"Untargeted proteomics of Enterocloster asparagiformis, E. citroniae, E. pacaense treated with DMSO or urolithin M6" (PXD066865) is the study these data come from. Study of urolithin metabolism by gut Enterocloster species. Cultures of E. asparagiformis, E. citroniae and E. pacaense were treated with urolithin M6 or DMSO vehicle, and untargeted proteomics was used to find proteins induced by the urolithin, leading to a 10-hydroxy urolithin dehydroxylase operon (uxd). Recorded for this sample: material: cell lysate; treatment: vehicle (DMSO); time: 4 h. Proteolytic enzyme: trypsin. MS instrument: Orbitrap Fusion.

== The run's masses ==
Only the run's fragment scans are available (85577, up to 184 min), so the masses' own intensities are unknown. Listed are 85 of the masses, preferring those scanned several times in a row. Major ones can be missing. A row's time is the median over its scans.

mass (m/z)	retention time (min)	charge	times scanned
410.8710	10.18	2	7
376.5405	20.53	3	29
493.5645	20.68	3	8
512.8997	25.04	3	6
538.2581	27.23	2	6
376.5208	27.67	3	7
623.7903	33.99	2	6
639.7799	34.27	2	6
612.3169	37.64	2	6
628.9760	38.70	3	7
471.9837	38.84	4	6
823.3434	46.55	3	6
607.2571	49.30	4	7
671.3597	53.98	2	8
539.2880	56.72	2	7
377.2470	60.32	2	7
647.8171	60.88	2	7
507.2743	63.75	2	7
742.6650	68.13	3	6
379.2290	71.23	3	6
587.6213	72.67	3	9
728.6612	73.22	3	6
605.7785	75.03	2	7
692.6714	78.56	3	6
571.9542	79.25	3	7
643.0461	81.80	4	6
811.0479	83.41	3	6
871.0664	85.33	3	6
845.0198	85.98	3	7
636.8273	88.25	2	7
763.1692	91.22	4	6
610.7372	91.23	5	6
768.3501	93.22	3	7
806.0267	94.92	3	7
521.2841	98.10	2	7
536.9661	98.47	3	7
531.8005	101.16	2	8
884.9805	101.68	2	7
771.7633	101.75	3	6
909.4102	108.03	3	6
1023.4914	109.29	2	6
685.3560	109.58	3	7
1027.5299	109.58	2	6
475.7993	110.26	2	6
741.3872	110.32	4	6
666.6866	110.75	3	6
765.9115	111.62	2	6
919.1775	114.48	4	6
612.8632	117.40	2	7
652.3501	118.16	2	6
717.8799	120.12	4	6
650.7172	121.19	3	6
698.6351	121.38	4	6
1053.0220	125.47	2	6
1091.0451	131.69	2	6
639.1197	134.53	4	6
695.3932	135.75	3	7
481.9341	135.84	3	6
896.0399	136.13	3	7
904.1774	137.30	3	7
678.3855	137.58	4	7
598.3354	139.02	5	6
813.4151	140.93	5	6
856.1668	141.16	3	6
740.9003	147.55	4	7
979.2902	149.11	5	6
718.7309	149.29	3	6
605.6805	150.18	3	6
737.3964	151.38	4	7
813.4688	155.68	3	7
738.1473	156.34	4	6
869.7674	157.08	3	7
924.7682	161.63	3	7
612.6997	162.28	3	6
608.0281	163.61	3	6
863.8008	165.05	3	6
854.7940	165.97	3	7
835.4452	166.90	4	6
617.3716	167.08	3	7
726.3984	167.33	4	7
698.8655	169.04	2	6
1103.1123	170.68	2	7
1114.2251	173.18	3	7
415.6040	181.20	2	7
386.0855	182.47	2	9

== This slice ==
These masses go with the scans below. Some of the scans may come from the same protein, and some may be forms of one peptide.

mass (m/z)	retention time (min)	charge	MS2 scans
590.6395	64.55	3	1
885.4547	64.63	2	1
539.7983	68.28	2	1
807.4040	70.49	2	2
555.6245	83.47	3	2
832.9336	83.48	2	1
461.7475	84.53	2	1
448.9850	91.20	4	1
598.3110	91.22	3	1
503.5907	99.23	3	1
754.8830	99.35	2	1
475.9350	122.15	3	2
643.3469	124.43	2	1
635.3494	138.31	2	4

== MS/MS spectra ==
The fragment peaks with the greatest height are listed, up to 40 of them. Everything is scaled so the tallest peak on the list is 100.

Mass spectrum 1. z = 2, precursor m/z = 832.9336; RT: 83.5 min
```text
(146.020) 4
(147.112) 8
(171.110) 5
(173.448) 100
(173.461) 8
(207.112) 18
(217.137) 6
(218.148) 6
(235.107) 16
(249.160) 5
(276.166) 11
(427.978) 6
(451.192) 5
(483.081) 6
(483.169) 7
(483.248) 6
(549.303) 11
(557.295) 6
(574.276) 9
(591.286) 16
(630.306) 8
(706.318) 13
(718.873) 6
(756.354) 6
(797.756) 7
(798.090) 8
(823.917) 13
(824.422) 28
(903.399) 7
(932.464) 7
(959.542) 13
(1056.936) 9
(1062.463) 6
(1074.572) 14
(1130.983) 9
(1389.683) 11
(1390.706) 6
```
Call: RGYVDDIIKAEETR (60%)
Fragment ions:
| m/z | ion |
|---|---|
| 276.166 | y2 |
| 557.295 | b10-H2O(2+) |
| 591.286 | b5 |
| 706.318 | b6 |
| 823.917 | parent-H2O(2+) |
| 824.422 | parent-NH3(2+) |
| 932.464 | b8 |
| 959.542 | y8 |
| 1074.572 | y9 |
| 1389.683 | b12 |

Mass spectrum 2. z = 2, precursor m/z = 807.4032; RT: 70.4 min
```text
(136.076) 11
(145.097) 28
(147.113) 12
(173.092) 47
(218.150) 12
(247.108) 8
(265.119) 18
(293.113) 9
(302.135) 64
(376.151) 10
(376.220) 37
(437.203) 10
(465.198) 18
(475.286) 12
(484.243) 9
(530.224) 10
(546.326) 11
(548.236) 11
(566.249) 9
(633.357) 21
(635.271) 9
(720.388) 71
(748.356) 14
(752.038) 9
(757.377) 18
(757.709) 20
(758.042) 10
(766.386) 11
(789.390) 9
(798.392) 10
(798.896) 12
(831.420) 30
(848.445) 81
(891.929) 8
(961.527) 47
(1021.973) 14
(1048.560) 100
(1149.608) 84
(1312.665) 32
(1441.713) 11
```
Call: TAEYTSLQSSAVSAAK (99%)
Fragment ions:
| m/z | ion |
|---|---|
| 136.076 | Y immonium |
| 145.097 | a2 |
| 147.113 | y1 |
| 173.092 | b2 |
| 218.150 | y2 |
| 247.108 | internal YT-H2O |
| 265.119 | internal YT |
| 293.113 | internal EY |
| 302.135 | b3 |
| 376.220 | y4 |
| 437.203 | a4 |
| 465.198 | b4 |
| 475.286 | y5 |
| 546.326 | y6 |
| 548.236 | b5-H2O |
| 566.249 | b5 |
| 633.357 | y7 |
| 635.271 | b6-H2O |
| 720.388 | y8 |
| 748.356 | b7-H2O |
| 798.392 | parent-H2O(2+) |
| 798.896 | parent-NH3(2+) |
| 831.420 | y9-NH3 |
| 848.445 | y9 |
| 961.527 | y10 |
| 1048.560 | y11 |
| 1149.608 | y12 |
| 1312.665 | y13 |
| 1441.713 | y14 |

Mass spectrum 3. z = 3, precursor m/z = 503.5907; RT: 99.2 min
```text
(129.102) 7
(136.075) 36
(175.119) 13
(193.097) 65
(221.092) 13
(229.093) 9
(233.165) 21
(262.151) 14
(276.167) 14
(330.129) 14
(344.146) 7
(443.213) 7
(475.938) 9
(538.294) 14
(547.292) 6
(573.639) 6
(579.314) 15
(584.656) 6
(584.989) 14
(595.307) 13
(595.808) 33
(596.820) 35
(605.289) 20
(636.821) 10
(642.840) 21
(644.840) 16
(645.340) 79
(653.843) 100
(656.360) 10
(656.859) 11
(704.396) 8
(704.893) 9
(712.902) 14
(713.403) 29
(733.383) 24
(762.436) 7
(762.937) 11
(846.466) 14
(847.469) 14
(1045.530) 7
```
Call: GYVDDIIKAEETR (99%)
Fragment ions:
| m/z | ion |
|---|---|
| 136.075 | Y immonium |
| 175.119 | y1 |
| 193.097 | a2 |
| 221.092 | b2 |
| 276.167 | y2 |
| 330.129 | internal VDD |
| 344.146 | internal DDI |
| 443.213 | internal VDDI |
| 595.307 | y10(2+) |
| 605.289 | y5 |
| 644.840 | y11(2+) |
| 733.383 | y6 |
| 846.466 | y7 |
| 847.469 | y7+i |

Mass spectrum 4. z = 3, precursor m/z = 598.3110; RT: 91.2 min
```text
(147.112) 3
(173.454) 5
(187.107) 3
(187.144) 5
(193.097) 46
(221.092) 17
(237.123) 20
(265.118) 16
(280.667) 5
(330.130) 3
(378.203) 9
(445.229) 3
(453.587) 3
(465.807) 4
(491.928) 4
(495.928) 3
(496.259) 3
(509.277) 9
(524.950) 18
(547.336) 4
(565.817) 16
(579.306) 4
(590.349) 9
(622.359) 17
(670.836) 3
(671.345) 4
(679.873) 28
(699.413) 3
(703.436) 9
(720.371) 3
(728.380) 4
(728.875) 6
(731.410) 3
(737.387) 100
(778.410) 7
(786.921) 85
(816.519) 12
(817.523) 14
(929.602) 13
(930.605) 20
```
Relative to scan 3, the neutral mass is about 284.16 Da heavier. The peaks in common include scan 3's b2. Shifted by that mass, divided by the ion's charge: that scan's y10(2+) to 737.387 (y12(2+) here), y11(2+) to 786.921 (y13(2+) here).
Call: GYVDDIIKAEETRQR (99%)
Fragment ions:
| m/z | ion |
|---|---|
| 193.097 | a2 |
| 221.092 | b2 |
| 280.667 | y4(2+) |
| 330.130 | internal VDD |
| 445.229 | y7(2+) |
| 491.928 | y12(3+) |
| 509.277 | y8(2+) |
| 524.950 | y13(3+) |
| 565.817 | y9(2+) |
| 579.306 | y14(3+) |
| 622.359 | y10(2+) |
| 679.873 | y11(2+) |
| 728.380 | y12-H2O(2+) |
| 728.875 | y12-NH3(2+) |
| 737.387 | y12(2+) |
| 778.410 | y13-NH3(2+) |
| 786.921 | y13(2+) |
Another precursor seems to contribute: TYLLLSLKDK, 2+, precursor 597.36. Ions: y1 147.112, b2 265.118, b3 378.203, y5 590.349, y6 703.436, y7 816.519, y8 929.602

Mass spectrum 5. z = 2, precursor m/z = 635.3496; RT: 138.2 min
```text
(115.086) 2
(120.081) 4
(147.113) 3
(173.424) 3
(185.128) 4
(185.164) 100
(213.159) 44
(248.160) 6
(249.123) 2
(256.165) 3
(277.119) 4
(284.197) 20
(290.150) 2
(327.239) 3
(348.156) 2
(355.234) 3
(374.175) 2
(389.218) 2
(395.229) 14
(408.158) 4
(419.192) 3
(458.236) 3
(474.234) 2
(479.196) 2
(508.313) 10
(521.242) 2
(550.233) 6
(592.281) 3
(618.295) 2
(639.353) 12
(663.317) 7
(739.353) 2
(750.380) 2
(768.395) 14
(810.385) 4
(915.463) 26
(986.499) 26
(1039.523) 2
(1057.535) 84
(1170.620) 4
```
Call: VIAAFEMLFTK (99%)
Fragment ions:
| m/z | ion |
|---|---|
| 120.081 | F immonium |
| 147.113 | y1 |
| 185.128 | internal IA |
| 185.164 | a2 |
| 213.159 | b2 |
| 248.160 | y2 |
| 249.123 | internal FT |
| 256.165 | internal IAA |
| 277.119 | internal FE |
| 284.197 | b3 |
| 290.150 | internal AAF |
| 327.239 | a4 |
| 348.156 | internal AFE |
| 355.234 | b4 |
| 374.175 | internal EML |
| 395.229 | y3 |
| 408.158 | internal FEM |
| 419.192 | internal AAFE |
| 458.236 | y7(2+) |
| 479.196 | internal AFEM |
| 508.313 | y4 |
| 521.242 | internal FEML |
| 639.353 | y5 |
| 750.380 | y6-H2O |
| 768.395 | y6 |
| 915.463 | y7 |
| 986.499 | y8 |
| 1039.523 | y9-H2O |
| 1057.535 | y9 |
| 1170.620 | y10 |

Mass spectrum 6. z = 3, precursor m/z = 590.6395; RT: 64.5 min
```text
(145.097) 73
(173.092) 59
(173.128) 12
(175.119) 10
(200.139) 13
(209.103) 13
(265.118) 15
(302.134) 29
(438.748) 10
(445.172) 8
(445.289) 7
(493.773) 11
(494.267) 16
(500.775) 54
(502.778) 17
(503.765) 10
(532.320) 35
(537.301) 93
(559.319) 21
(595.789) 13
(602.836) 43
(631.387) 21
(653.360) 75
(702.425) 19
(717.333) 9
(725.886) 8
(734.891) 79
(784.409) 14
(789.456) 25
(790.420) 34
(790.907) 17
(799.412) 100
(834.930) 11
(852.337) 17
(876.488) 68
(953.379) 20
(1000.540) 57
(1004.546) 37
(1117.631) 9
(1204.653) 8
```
Compared with scan 2, the neutral mass is about 156.10 Da heavier. The peaks in common include that scan's b2 and b3. Shifted by that mass: that scan's y4 to 532.320 (y5 here), y5 to 631.387 (y6 here), y6 to 702.425 (y7 here), y7 to 789.456 (y8 here), y8 to 876.488 (y9 here).
Call: TAEYTSLQSSAVSAAKR (99%)
Fragment ions:
| m/z | ion |
|---|---|
| 145.097 | a2 |
| 173.092 | b2 |
| 175.119 | y1 |
| 200.139 | internal AK |
| 265.118 | internal YT |
| 302.134 | b3 |
| 438.748 | y9(2+) |
| 445.289 | y4 |
| 493.773 | y10-H2O(2+) |
| 494.267 | y10-NH3(2+) |
| 502.778 | y10(2+) |
| 532.320 | y5 |
| 559.319 | y11(2+) |
| 602.836 | y12(2+) |
| 631.387 | y6 |
| 653.360 | y13(2+) |
| 702.425 | y7 |
| 725.886 | y14-H2O(2+) |
| 734.891 | y14(2+) |
| 789.456 | y8 |
| 799.412 | y15(2+) |
| 834.930 | y16(2+) |
| 876.488 | y9 |
| 1004.546 | y10 |
| 1117.631 | y11 |
| 1204.653 | y12 |

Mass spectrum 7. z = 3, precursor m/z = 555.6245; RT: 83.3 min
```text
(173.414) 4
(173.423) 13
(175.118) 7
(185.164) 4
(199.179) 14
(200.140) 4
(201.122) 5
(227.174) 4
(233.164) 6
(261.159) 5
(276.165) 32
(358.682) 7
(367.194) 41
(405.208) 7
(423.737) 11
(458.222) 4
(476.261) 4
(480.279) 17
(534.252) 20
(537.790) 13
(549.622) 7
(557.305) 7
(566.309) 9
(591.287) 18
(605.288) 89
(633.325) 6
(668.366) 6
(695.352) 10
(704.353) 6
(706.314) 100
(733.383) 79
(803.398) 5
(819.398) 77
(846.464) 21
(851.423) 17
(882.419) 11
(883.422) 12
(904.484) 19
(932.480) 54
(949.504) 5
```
Against scan 3, the neutral mass is about 156.10 Da heavier. Shared peaks include that scan's y1, y2, y5, y6 and y7.
Call: RGYVDDIIKAEETR (99%)
Fragment ions:
| m/z | ion |
|---|---|
| 175.118 | y1 |
| 199.179 | internal II-CO |
| 200.140 | internal KA |
| 227.174 | internal II |
| 276.165 | y2 |
| 358.682 | y6-NH3(2+) |
| 367.194 | y6(2+) |
| 405.208 | y3 |
| 423.737 | y7(2+) |
| 458.222 | internal KAEE |
| 476.261 | b4 |
| 480.279 | y8(2+) |
| 534.252 | y4 |
| 537.790 | y9(2+) |
| 549.622 | parent-H2O(3+) |
| 557.305 | b10-H2O(2+) |
| 566.309 | b10(2+) |
| 591.287 | b5 |
| 605.288 | y5 |
| 695.352 | b12(2+) |
| 706.314 | b6 |
| 733.383 | y6 |
| 819.398 | b7 |
| 846.464 | y7 |
| 904.484 | a8 |
| 932.480 | b8 |

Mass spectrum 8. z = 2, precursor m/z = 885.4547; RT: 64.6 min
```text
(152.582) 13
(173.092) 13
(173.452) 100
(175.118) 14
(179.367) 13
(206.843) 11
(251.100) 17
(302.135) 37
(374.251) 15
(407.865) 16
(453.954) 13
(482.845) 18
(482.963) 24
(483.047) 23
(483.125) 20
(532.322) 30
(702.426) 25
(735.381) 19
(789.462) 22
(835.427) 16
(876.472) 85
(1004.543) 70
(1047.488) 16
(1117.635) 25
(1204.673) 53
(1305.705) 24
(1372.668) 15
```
The same neutral mass as scan 6, in a different charge state and at about the same time. The peaks in common include scan 6's y1, y5, y7, y8, y9, y10, y11 and y12.
Call: TAEYTSLQSSAVSAAKR (99%)
Fragment ions:
| m/z | ion |
|---|---|
| 173.092 | b2 |
| 175.118 | y1 |
| 302.135 | b3 |
| 374.251 | y3 |
| 532.322 | y5 |
| 702.426 | y7 |
| 789.462 | y8 |
| 876.472 | y9 |
| 1004.543 | y10 |
| 1117.635 | y11 |
| 1204.673 | y12 |
| 1305.705 | y13 |

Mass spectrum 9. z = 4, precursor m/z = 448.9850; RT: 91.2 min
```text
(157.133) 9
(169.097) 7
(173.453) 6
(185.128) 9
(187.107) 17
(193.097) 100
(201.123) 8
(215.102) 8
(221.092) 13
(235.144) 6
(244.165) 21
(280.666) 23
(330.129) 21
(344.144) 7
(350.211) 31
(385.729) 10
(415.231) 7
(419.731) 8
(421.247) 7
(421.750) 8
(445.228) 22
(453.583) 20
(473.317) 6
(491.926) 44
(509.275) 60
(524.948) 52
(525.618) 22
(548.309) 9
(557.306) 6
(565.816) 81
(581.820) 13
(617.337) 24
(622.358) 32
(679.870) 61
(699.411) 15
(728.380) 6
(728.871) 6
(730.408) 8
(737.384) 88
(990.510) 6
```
The same neutral mass as scan 4, at another charge and at about the same time. The peaks in common include that scan's y7(2+), y8(2+), y9(2+), y10(2+), y11(2+), y12(2+), y12(3+) and y13(3+).
Call: GYVDDIIKAEETRQR (99%)
Fragment ions:
| m/z | ion |
|---|---|
| 187.107 | internal VD-CO |
| 193.097 | a2 |
| 215.102 | internal VD |
| 221.092 | b2 |
| 280.666 | y4(2+) |
| 330.129 | internal VDD |
| 344.144 | internal DDI |
| 445.228 | y7(2+) |
| 453.583 | y11(3+) |
| 491.926 | y12(3+) |
| 509.275 | y8(2+) |
| 524.948 | y13(3+) |
| 557.306 | y9-NH3(2+) |
| 565.816 | y9(2+) |
| 622.358 | y10(2+) |
| 679.870 | y11(2+) |
| 728.380 | y12-H2O(2+) |
| 728.871 | y12-NH3(2+) |
| 737.384 | y12(2+) |

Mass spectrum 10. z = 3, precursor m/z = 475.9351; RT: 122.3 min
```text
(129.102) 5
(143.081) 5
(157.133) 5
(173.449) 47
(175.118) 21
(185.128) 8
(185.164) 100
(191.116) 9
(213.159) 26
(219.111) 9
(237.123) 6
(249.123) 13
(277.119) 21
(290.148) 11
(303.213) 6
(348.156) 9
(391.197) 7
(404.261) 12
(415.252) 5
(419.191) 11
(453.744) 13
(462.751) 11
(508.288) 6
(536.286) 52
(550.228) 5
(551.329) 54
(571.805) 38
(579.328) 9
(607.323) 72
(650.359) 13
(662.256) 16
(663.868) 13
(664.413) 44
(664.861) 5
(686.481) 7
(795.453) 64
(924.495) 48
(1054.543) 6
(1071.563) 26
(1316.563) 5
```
Relative to scan 5, the neutral mass is about 156.10 Da heavier. The peaks in common include scan 5's b2. Moved by the same mass: scan 5's y1 to 303.213 (y2 here), y2 to 404.261 (y3 here), y3 to 551.329 (y4 here), y4 to 664.413 (y5 here), y5 to 795.453 (y6 here).
Call: VIAAFEMLFTKR (99%)
Fragment ions:
| m/z | ion |
|---|---|
| 143.081 | internal AA |
| 157.133 | internal IA-CO |
| 175.118 | y1 |
| 185.128 | internal IA |
| 185.164 | a2 |
| 191.116 | internal AF-CO |
| 213.159 | b2 |
| 219.111 | internal AF |
| 249.123 | internal FT |
| 277.119 | internal FE |
| 290.148 | internal AAF |
| 303.213 | y2 |
| 348.156 | internal AFE |
| 404.261 | y3 |
| 419.191 | internal AAFE |
| 453.744 | y7-H2O(2+) |
| 462.751 | y7(2+) |
| 536.286 | y8(2+) |
| 551.329 | y4 |
| 571.805 | y9(2+) |
| 607.323 | y10(2+) |
| 663.868 | y11(2+) |
| 664.413 | y5 |
| 795.453 | y6 |
| 924.495 | y7 |
| 1054.543 | y8-NH3 |
| 1071.563 | y8 |

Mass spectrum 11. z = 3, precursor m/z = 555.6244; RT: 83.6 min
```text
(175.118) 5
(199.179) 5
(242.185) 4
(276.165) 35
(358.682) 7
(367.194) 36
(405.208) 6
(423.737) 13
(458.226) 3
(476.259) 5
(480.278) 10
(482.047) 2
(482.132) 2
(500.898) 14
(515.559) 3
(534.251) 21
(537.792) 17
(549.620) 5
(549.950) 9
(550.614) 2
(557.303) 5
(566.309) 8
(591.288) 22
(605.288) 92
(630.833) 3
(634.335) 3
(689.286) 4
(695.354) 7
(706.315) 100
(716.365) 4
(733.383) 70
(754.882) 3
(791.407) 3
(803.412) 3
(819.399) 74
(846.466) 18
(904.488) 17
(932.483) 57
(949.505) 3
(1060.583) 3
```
The same precursor as scan 7 and at about the same time. The peaks in common include that scan's y4, y5, y6, y6(2+), y7, y7(2+), y8(2+) and y9(2+).
Call: RGYVDDIIKAEETR (99%)
Fragment ions:
| m/z | ion |
|---|---|
| 175.118 | y1 |
| 242.185 | internal IK |
| 276.165 | y2 |
| 358.682 | y6-NH3(2+) |
| 367.194 | y6(2+) |
| 405.208 | y3 |
| 423.737 | y7(2+) |
| 458.226 | internal KAEE |
| 476.259 | b4 |
| 480.278 | y8(2+) |
| 534.251 | y4 |
| 537.792 | y9(2+) |
| 549.620 | parent-H2O(3+) |
| 549.950 | parent-NH3(3+) |
| 557.303 | b10-H2O(2+) |
| 566.309 | b10(2+) |
| 591.288 | b5 |
| 605.288 | y5 |
| 630.833 | b11(2+) |
| 689.286 | b6-NH3 |
| 695.354 | b12(2+) |
| 706.315 | b6 |
| 733.383 | y6 |
| 754.882 | y13(2+) |
| 791.407 | a7 |
| 819.399 | b7 |
| 846.466 | y7 |
| 904.488 | a8 |
| 932.483 | b8 |
| 1060.583 | b9 |

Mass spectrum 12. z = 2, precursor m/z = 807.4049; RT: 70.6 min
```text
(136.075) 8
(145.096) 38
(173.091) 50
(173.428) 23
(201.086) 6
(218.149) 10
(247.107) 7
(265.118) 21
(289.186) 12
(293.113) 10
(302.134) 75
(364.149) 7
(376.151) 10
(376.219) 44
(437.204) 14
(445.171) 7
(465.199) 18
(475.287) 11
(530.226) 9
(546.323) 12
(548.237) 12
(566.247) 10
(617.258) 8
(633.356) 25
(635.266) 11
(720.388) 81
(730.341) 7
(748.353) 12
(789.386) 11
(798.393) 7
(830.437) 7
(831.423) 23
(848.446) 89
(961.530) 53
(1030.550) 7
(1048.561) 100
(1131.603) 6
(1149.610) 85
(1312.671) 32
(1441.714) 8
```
Same precursor as scan 2 and at about the same time. The peaks in common include that scan's y7, y8, y9, y10, y11, y12, y13 and y14.
Call: TAEYTSLQSSAVSAAK (99%)
Fragment ions:
| m/z | ion |
|---|---|
| 136.075 | Y immonium |
| 145.096 | a2 |
| 173.091 | b2 |
| 201.086 | internal AE |
| 218.149 | y2 |
| 247.107 | internal YT-H2O |
| 265.118 | internal YT |
| 289.186 | y3 |
| 293.113 | internal EY |
| 302.134 | b3 |
| 364.149 | internal AEY |
| 376.219 | y4 |
| 437.204 | a4 |
| 465.199 | b4 |
| 475.287 | y5 |
| 546.323 | y6 |
| 548.237 | b5-H2O |
| 566.247 | b5 |
| 633.356 | y7 |
| 635.266 | b6-H2O |
| 720.388 | y8 |
| 748.353 | b7-H2O |
| 798.393 | parent-H2O(2+) |
| 830.437 | y9-H2O |
| 831.423 | y9-NH3 |
| 848.446 | y9 |
| 961.530 | y10 |
| 1030.550 | y11-H2O |
| 1048.561 | y11 |
| 1131.603 | y12-H2O |
| 1149.610 | y12 |
| 1312.671 | y13 |
| 1441.714 | y14 |

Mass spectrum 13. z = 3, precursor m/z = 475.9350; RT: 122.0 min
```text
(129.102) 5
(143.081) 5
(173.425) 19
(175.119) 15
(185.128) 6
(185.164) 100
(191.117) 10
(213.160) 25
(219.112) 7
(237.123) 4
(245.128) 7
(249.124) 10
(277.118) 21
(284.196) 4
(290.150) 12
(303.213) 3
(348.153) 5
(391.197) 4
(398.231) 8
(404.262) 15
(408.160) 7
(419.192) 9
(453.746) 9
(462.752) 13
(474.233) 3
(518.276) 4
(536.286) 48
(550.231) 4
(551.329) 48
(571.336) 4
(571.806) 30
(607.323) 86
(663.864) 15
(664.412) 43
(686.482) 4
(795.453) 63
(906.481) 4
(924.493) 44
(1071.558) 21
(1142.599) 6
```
Same precursor as scan 10 and at about the same time. The peaks in common include that scan's y6, y7, y7(2+), y8, y8(2+), y9(2+), y10(2+) and y11(2+).
Call: VIAAFEMLFTKR (99%)
Fragment ions:
| m/z | ion |
|---|---|
| 143.081 | internal AA |
| 175.119 | y1 |
| 185.128 | internal IA |
| 185.164 | a2 |
| 191.117 | internal AF-CO |
| 213.160 | b2 |
| 219.112 | internal AF |
| 249.124 | internal FT |
| 277.118 | internal FE |
| 284.196 | b3 |
| 290.150 | internal AAF |
| 303.213 | y2 |
| 348.153 | internal AFE |
| 398.231 | y6(2+) |
| 404.262 | y3 |
| 408.160 | internal FEM |
| 419.192 | internal AAFE |
| 453.746 | y7-H2O(2+) |
| 462.752 | y7(2+) |
| 536.286 | y8(2+) |
| 551.329 | y4 |
| 571.806 | y9(2+) |
| 607.323 | y10(2+) |
| 663.864 | y11(2+) |
| 664.412 | y5 |
| 795.453 | y6 |
| 906.481 | y7-H2O |
| 924.493 | y7 |
| 1071.558 | y8 |
| 1142.599 | y9 |

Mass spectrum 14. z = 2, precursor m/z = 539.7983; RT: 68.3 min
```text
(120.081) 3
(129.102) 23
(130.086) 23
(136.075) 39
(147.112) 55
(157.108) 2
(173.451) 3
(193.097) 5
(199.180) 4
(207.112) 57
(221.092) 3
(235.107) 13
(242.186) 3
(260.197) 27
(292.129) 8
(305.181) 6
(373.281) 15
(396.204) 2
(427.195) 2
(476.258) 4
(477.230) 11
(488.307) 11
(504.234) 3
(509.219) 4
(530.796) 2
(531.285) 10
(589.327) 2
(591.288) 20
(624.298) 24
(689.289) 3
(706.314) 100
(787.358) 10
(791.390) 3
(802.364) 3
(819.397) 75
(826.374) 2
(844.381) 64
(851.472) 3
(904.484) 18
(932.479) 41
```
Relative to scan 11, this peptide measures about 586.27 Da lighter. Recurring here: scan 11's b4, b5, b6, b7 and b8. Moved by the same mass: that scan's y6 to 147.112 (y1 here), y7 to 260.197 (y2 here).
Call: RGYVDDIIK (99%)
Fragment ions:
| m/z | ion |
|---|---|
| 129.102 | y1-H2O |
| 130.086 | y1-NH3 |
| 136.075 | Y immonium |
| 147.112 | y1 |
| 193.097 | internal GY-CO |
| 221.092 | internal GY |
| 242.186 | y2-H2O |
| 260.197 | y2 |
| 373.281 | y3 |
| 476.258 | b4 |
| 488.307 | y4 |
| 530.796 | parent-H2O(2+) |
| 531.285 | parent-NH3(2+) |
| 591.288 | b5 |
| 689.289 | b6-NH3 |
| 706.314 | b6 |
| 802.364 | b7-NH3 |
| 819.397 | b7 |
| 904.484 | y8-H2O |
| 932.479 | b8 |
Another precursor seems to contribute: AYGYFGDSAK, 2+, precursor 539.75. Ions: b2 235.107, b3 292.129, y3 305.181, y5 477.230, y6 624.298, y7 787.358, y8 844.381

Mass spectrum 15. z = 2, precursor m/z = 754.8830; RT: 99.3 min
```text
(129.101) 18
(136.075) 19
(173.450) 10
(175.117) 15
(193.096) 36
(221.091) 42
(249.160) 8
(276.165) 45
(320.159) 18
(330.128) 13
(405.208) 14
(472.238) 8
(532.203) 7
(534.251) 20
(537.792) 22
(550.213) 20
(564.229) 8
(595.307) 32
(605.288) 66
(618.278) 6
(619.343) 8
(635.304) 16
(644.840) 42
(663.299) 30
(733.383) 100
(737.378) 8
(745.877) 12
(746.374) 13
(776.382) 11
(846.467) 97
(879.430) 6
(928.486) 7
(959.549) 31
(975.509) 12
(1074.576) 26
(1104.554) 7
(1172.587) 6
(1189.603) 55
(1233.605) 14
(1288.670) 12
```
Same neutral mass as scan 3, in a different charge state and at about the same time. The peaks in common include scan 3's b2, y1, y2, y5, y6, y7, y10(2+) and y11(2+).
Call: GYVDDIIKAEETR (99%)
Fragment ions:
| m/z | ion |
|---|---|
| 136.075 | Y immonium |
| 175.117 | y1 |
| 193.096 | a2 |
| 221.091 | b2 |
| 276.165 | y2 |
| 320.159 | b3 |
| 330.128 | internal VDD |
| 405.208 | y3 |
| 532.203 | b5-H2O |
| 534.251 | y4 |
| 537.792 | y9(2+) |
| 550.213 | b5 |
| 595.307 | y10(2+) |
| 605.288 | y5 |
| 635.304 | a6 |
| 644.840 | y11(2+) |
| 663.299 | b6 |
| 733.383 | y6 |
| 745.877 | parent-H2O(2+) |
| 746.374 | parent-NH3(2+) |
| 776.382 | b7 |
| 846.467 | y7 |
| 959.549 | y8 |
| 975.509 | b9 |
| 1074.576 | y9 |
| 1104.554 | b10 |
| 1172.587 | y10-NH3 |
| 1189.603 | y10 |
| 1233.605 | b11 |
| 1288.670 | y11 |

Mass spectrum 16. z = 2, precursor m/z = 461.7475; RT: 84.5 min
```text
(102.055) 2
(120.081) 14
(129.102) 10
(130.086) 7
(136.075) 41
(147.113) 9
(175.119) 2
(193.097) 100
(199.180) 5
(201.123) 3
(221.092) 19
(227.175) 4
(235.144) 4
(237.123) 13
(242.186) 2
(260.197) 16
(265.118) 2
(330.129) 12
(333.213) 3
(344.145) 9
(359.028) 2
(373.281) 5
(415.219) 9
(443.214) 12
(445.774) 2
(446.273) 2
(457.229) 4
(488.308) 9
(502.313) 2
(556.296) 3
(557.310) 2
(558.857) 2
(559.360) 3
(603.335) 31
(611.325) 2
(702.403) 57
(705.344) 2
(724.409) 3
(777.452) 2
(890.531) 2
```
Against scan 14, the neutral mass is about 156.10 Da lighter. Recurring here: that scan's y1, y2, y3 and y4.
Call: GYVDDIIK (99%)
Fragment ions:
| m/z | ion |
|---|---|
| 129.102 | y1-H2O |
| 130.086 | y1-NH3 |
| 136.075 | Y immonium |
| 147.113 | y1 |
| 193.097 | a2 |
| 199.180 | internal II-CO |
| 221.092 | b2 |
| 227.175 | internal II |
| 242.186 | y2-H2O |
| 260.197 | y2 |
| 330.129 | internal VDD |
| 344.145 | internal DDI |
| 373.281 | y3 |
| 443.214 | internal VDDI |
| 457.229 | internal DDII |
| 488.308 | y4 |
| 603.335 | y5 |
| 702.403 | y6 |

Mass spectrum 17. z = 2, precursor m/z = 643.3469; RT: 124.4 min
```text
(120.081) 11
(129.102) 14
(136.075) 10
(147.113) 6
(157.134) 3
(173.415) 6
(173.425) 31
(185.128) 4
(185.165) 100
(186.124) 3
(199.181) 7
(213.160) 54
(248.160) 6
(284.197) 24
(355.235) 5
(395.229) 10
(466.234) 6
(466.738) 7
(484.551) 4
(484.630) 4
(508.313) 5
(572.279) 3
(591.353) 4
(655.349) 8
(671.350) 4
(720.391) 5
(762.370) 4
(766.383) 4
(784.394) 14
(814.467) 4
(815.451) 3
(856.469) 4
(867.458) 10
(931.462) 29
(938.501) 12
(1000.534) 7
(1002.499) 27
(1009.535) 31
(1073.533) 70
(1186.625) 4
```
Against scan 5, this peptide measures about 15.99 Da heavier. Recurring here: that scan's b2, b3, b4, y1, y2, y3 and y4. Shifted by that mass, divided by the ion's charge: scan 5's y5 to 655.349, y6 to 784.394, y7 to 931.462, y7(2+) to 466.234, y8 to 1002.499.
Call: VIAAFEM(+15.99)LFTK (99%)
Fragment ions:
| m/z | ion |
|---|---|
| 120.081 | F immonium |
| 129.102 | y1-H2O |
| 147.113 | y1 |
| 157.134 | internal IA-CO |
| 185.128 | internal IA |
| 185.165 | a2 |
| 213.160 | b2 |
| 248.160 | y2 |
| 284.197 | b3 |
| 355.235 | b4 |
| 395.229 | y3 |
| 466.234 | y7(2+) |
| 466.738 | y7(2+)+i |
| 508.313 | y4 |
| 591.353 | y5-CH4SO |
| 655.349 | y5 |
| 720.391 | y6-CH4SO |
| 766.383 | y6-H2O |
| 784.394 | y6 |
| 867.458 | y7-CH4SO |
| 931.462 | y7 |
| 938.501 | y8-CH4SO |
| 1002.499 | y8 |
| 1009.535 | y9-CH4SO |
| 1073.533 | y9 |
| 1186.625 | y10 |

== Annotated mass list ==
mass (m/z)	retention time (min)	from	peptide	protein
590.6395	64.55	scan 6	TAEYTSLQSSAVSAAKR	Acetyl-CoA carboxylase carboxyltransferase component (A0A3E2VK74)
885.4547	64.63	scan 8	TAEYTSLQSSAVSAAKR	Acetyl-CoA carboxylase carboxyltransferase component (A0A3E2VK74)
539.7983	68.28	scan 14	RGYVDDIIK	Acetyl-CoA carboxylase carboxyltransferase component (A0A3E2VK74)
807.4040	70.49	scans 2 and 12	TAEYTSLQSSAVSAAK	Acetyl-CoA carboxylase carboxyltransferase component (A0A3E2VK74)
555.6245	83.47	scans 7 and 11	RGYVDDIIKAEETR	Acetyl-CoA carboxylase carboxyltransferase component (A0A3E2VK74)
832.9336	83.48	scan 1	RGYVDDIIKAEETR (uncertain)	Acetyl-CoA carboxylase carboxyltransferase component (A0A3E2VK74), if the peptide is right
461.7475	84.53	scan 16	GYVDDIIK	Acetyl-CoA carboxylase carboxyltransferase component (A0A3E2VK74)
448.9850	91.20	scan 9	GYVDDIIKAEETRQR	Acetyl-CoA carboxylase carboxyltransferase component (A0A3E2VK74)
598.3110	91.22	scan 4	GYVDDIIKAEETRQR	Acetyl-CoA carboxylase carboxyltransferase component (A0A3E2VK74)
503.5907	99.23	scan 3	GYVDDIIKAEETR	Acetyl-CoA carboxylase carboxyltransferase component (A0A3E2VK74)
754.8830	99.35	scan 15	GYVDDIIKAEETR	Acetyl-CoA carboxylase carboxyltransferase component (A0A3E2VK74)
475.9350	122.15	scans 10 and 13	VIAAFEMLFTKR	Acetyl-CoA carboxylase carboxyltransferase component (A0A3E2VK74)
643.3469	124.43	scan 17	VIAAFEM(+15.99)LFTK	Acetyl-CoA carboxylase carboxyltransferase component (A0A3E2VK74)
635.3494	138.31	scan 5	VIAAFEMLFTK	Acetyl-CoA carboxylase carboxyltransferase component (A0A3E2VK74)

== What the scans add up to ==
- Scans 2, 3, 4, 5, 6, 7, 8, 9, 10, 11, 12, 13, 14, 15, 16 and 17: 9 peptides of Acetyl-CoA carboxylase carboxyltransferase component (ABID13_002804, A0A3E2VK74, Enterocloster citroniae). These scans cover residues 429-472 of its 483 residues. Scan 1 may belong here too.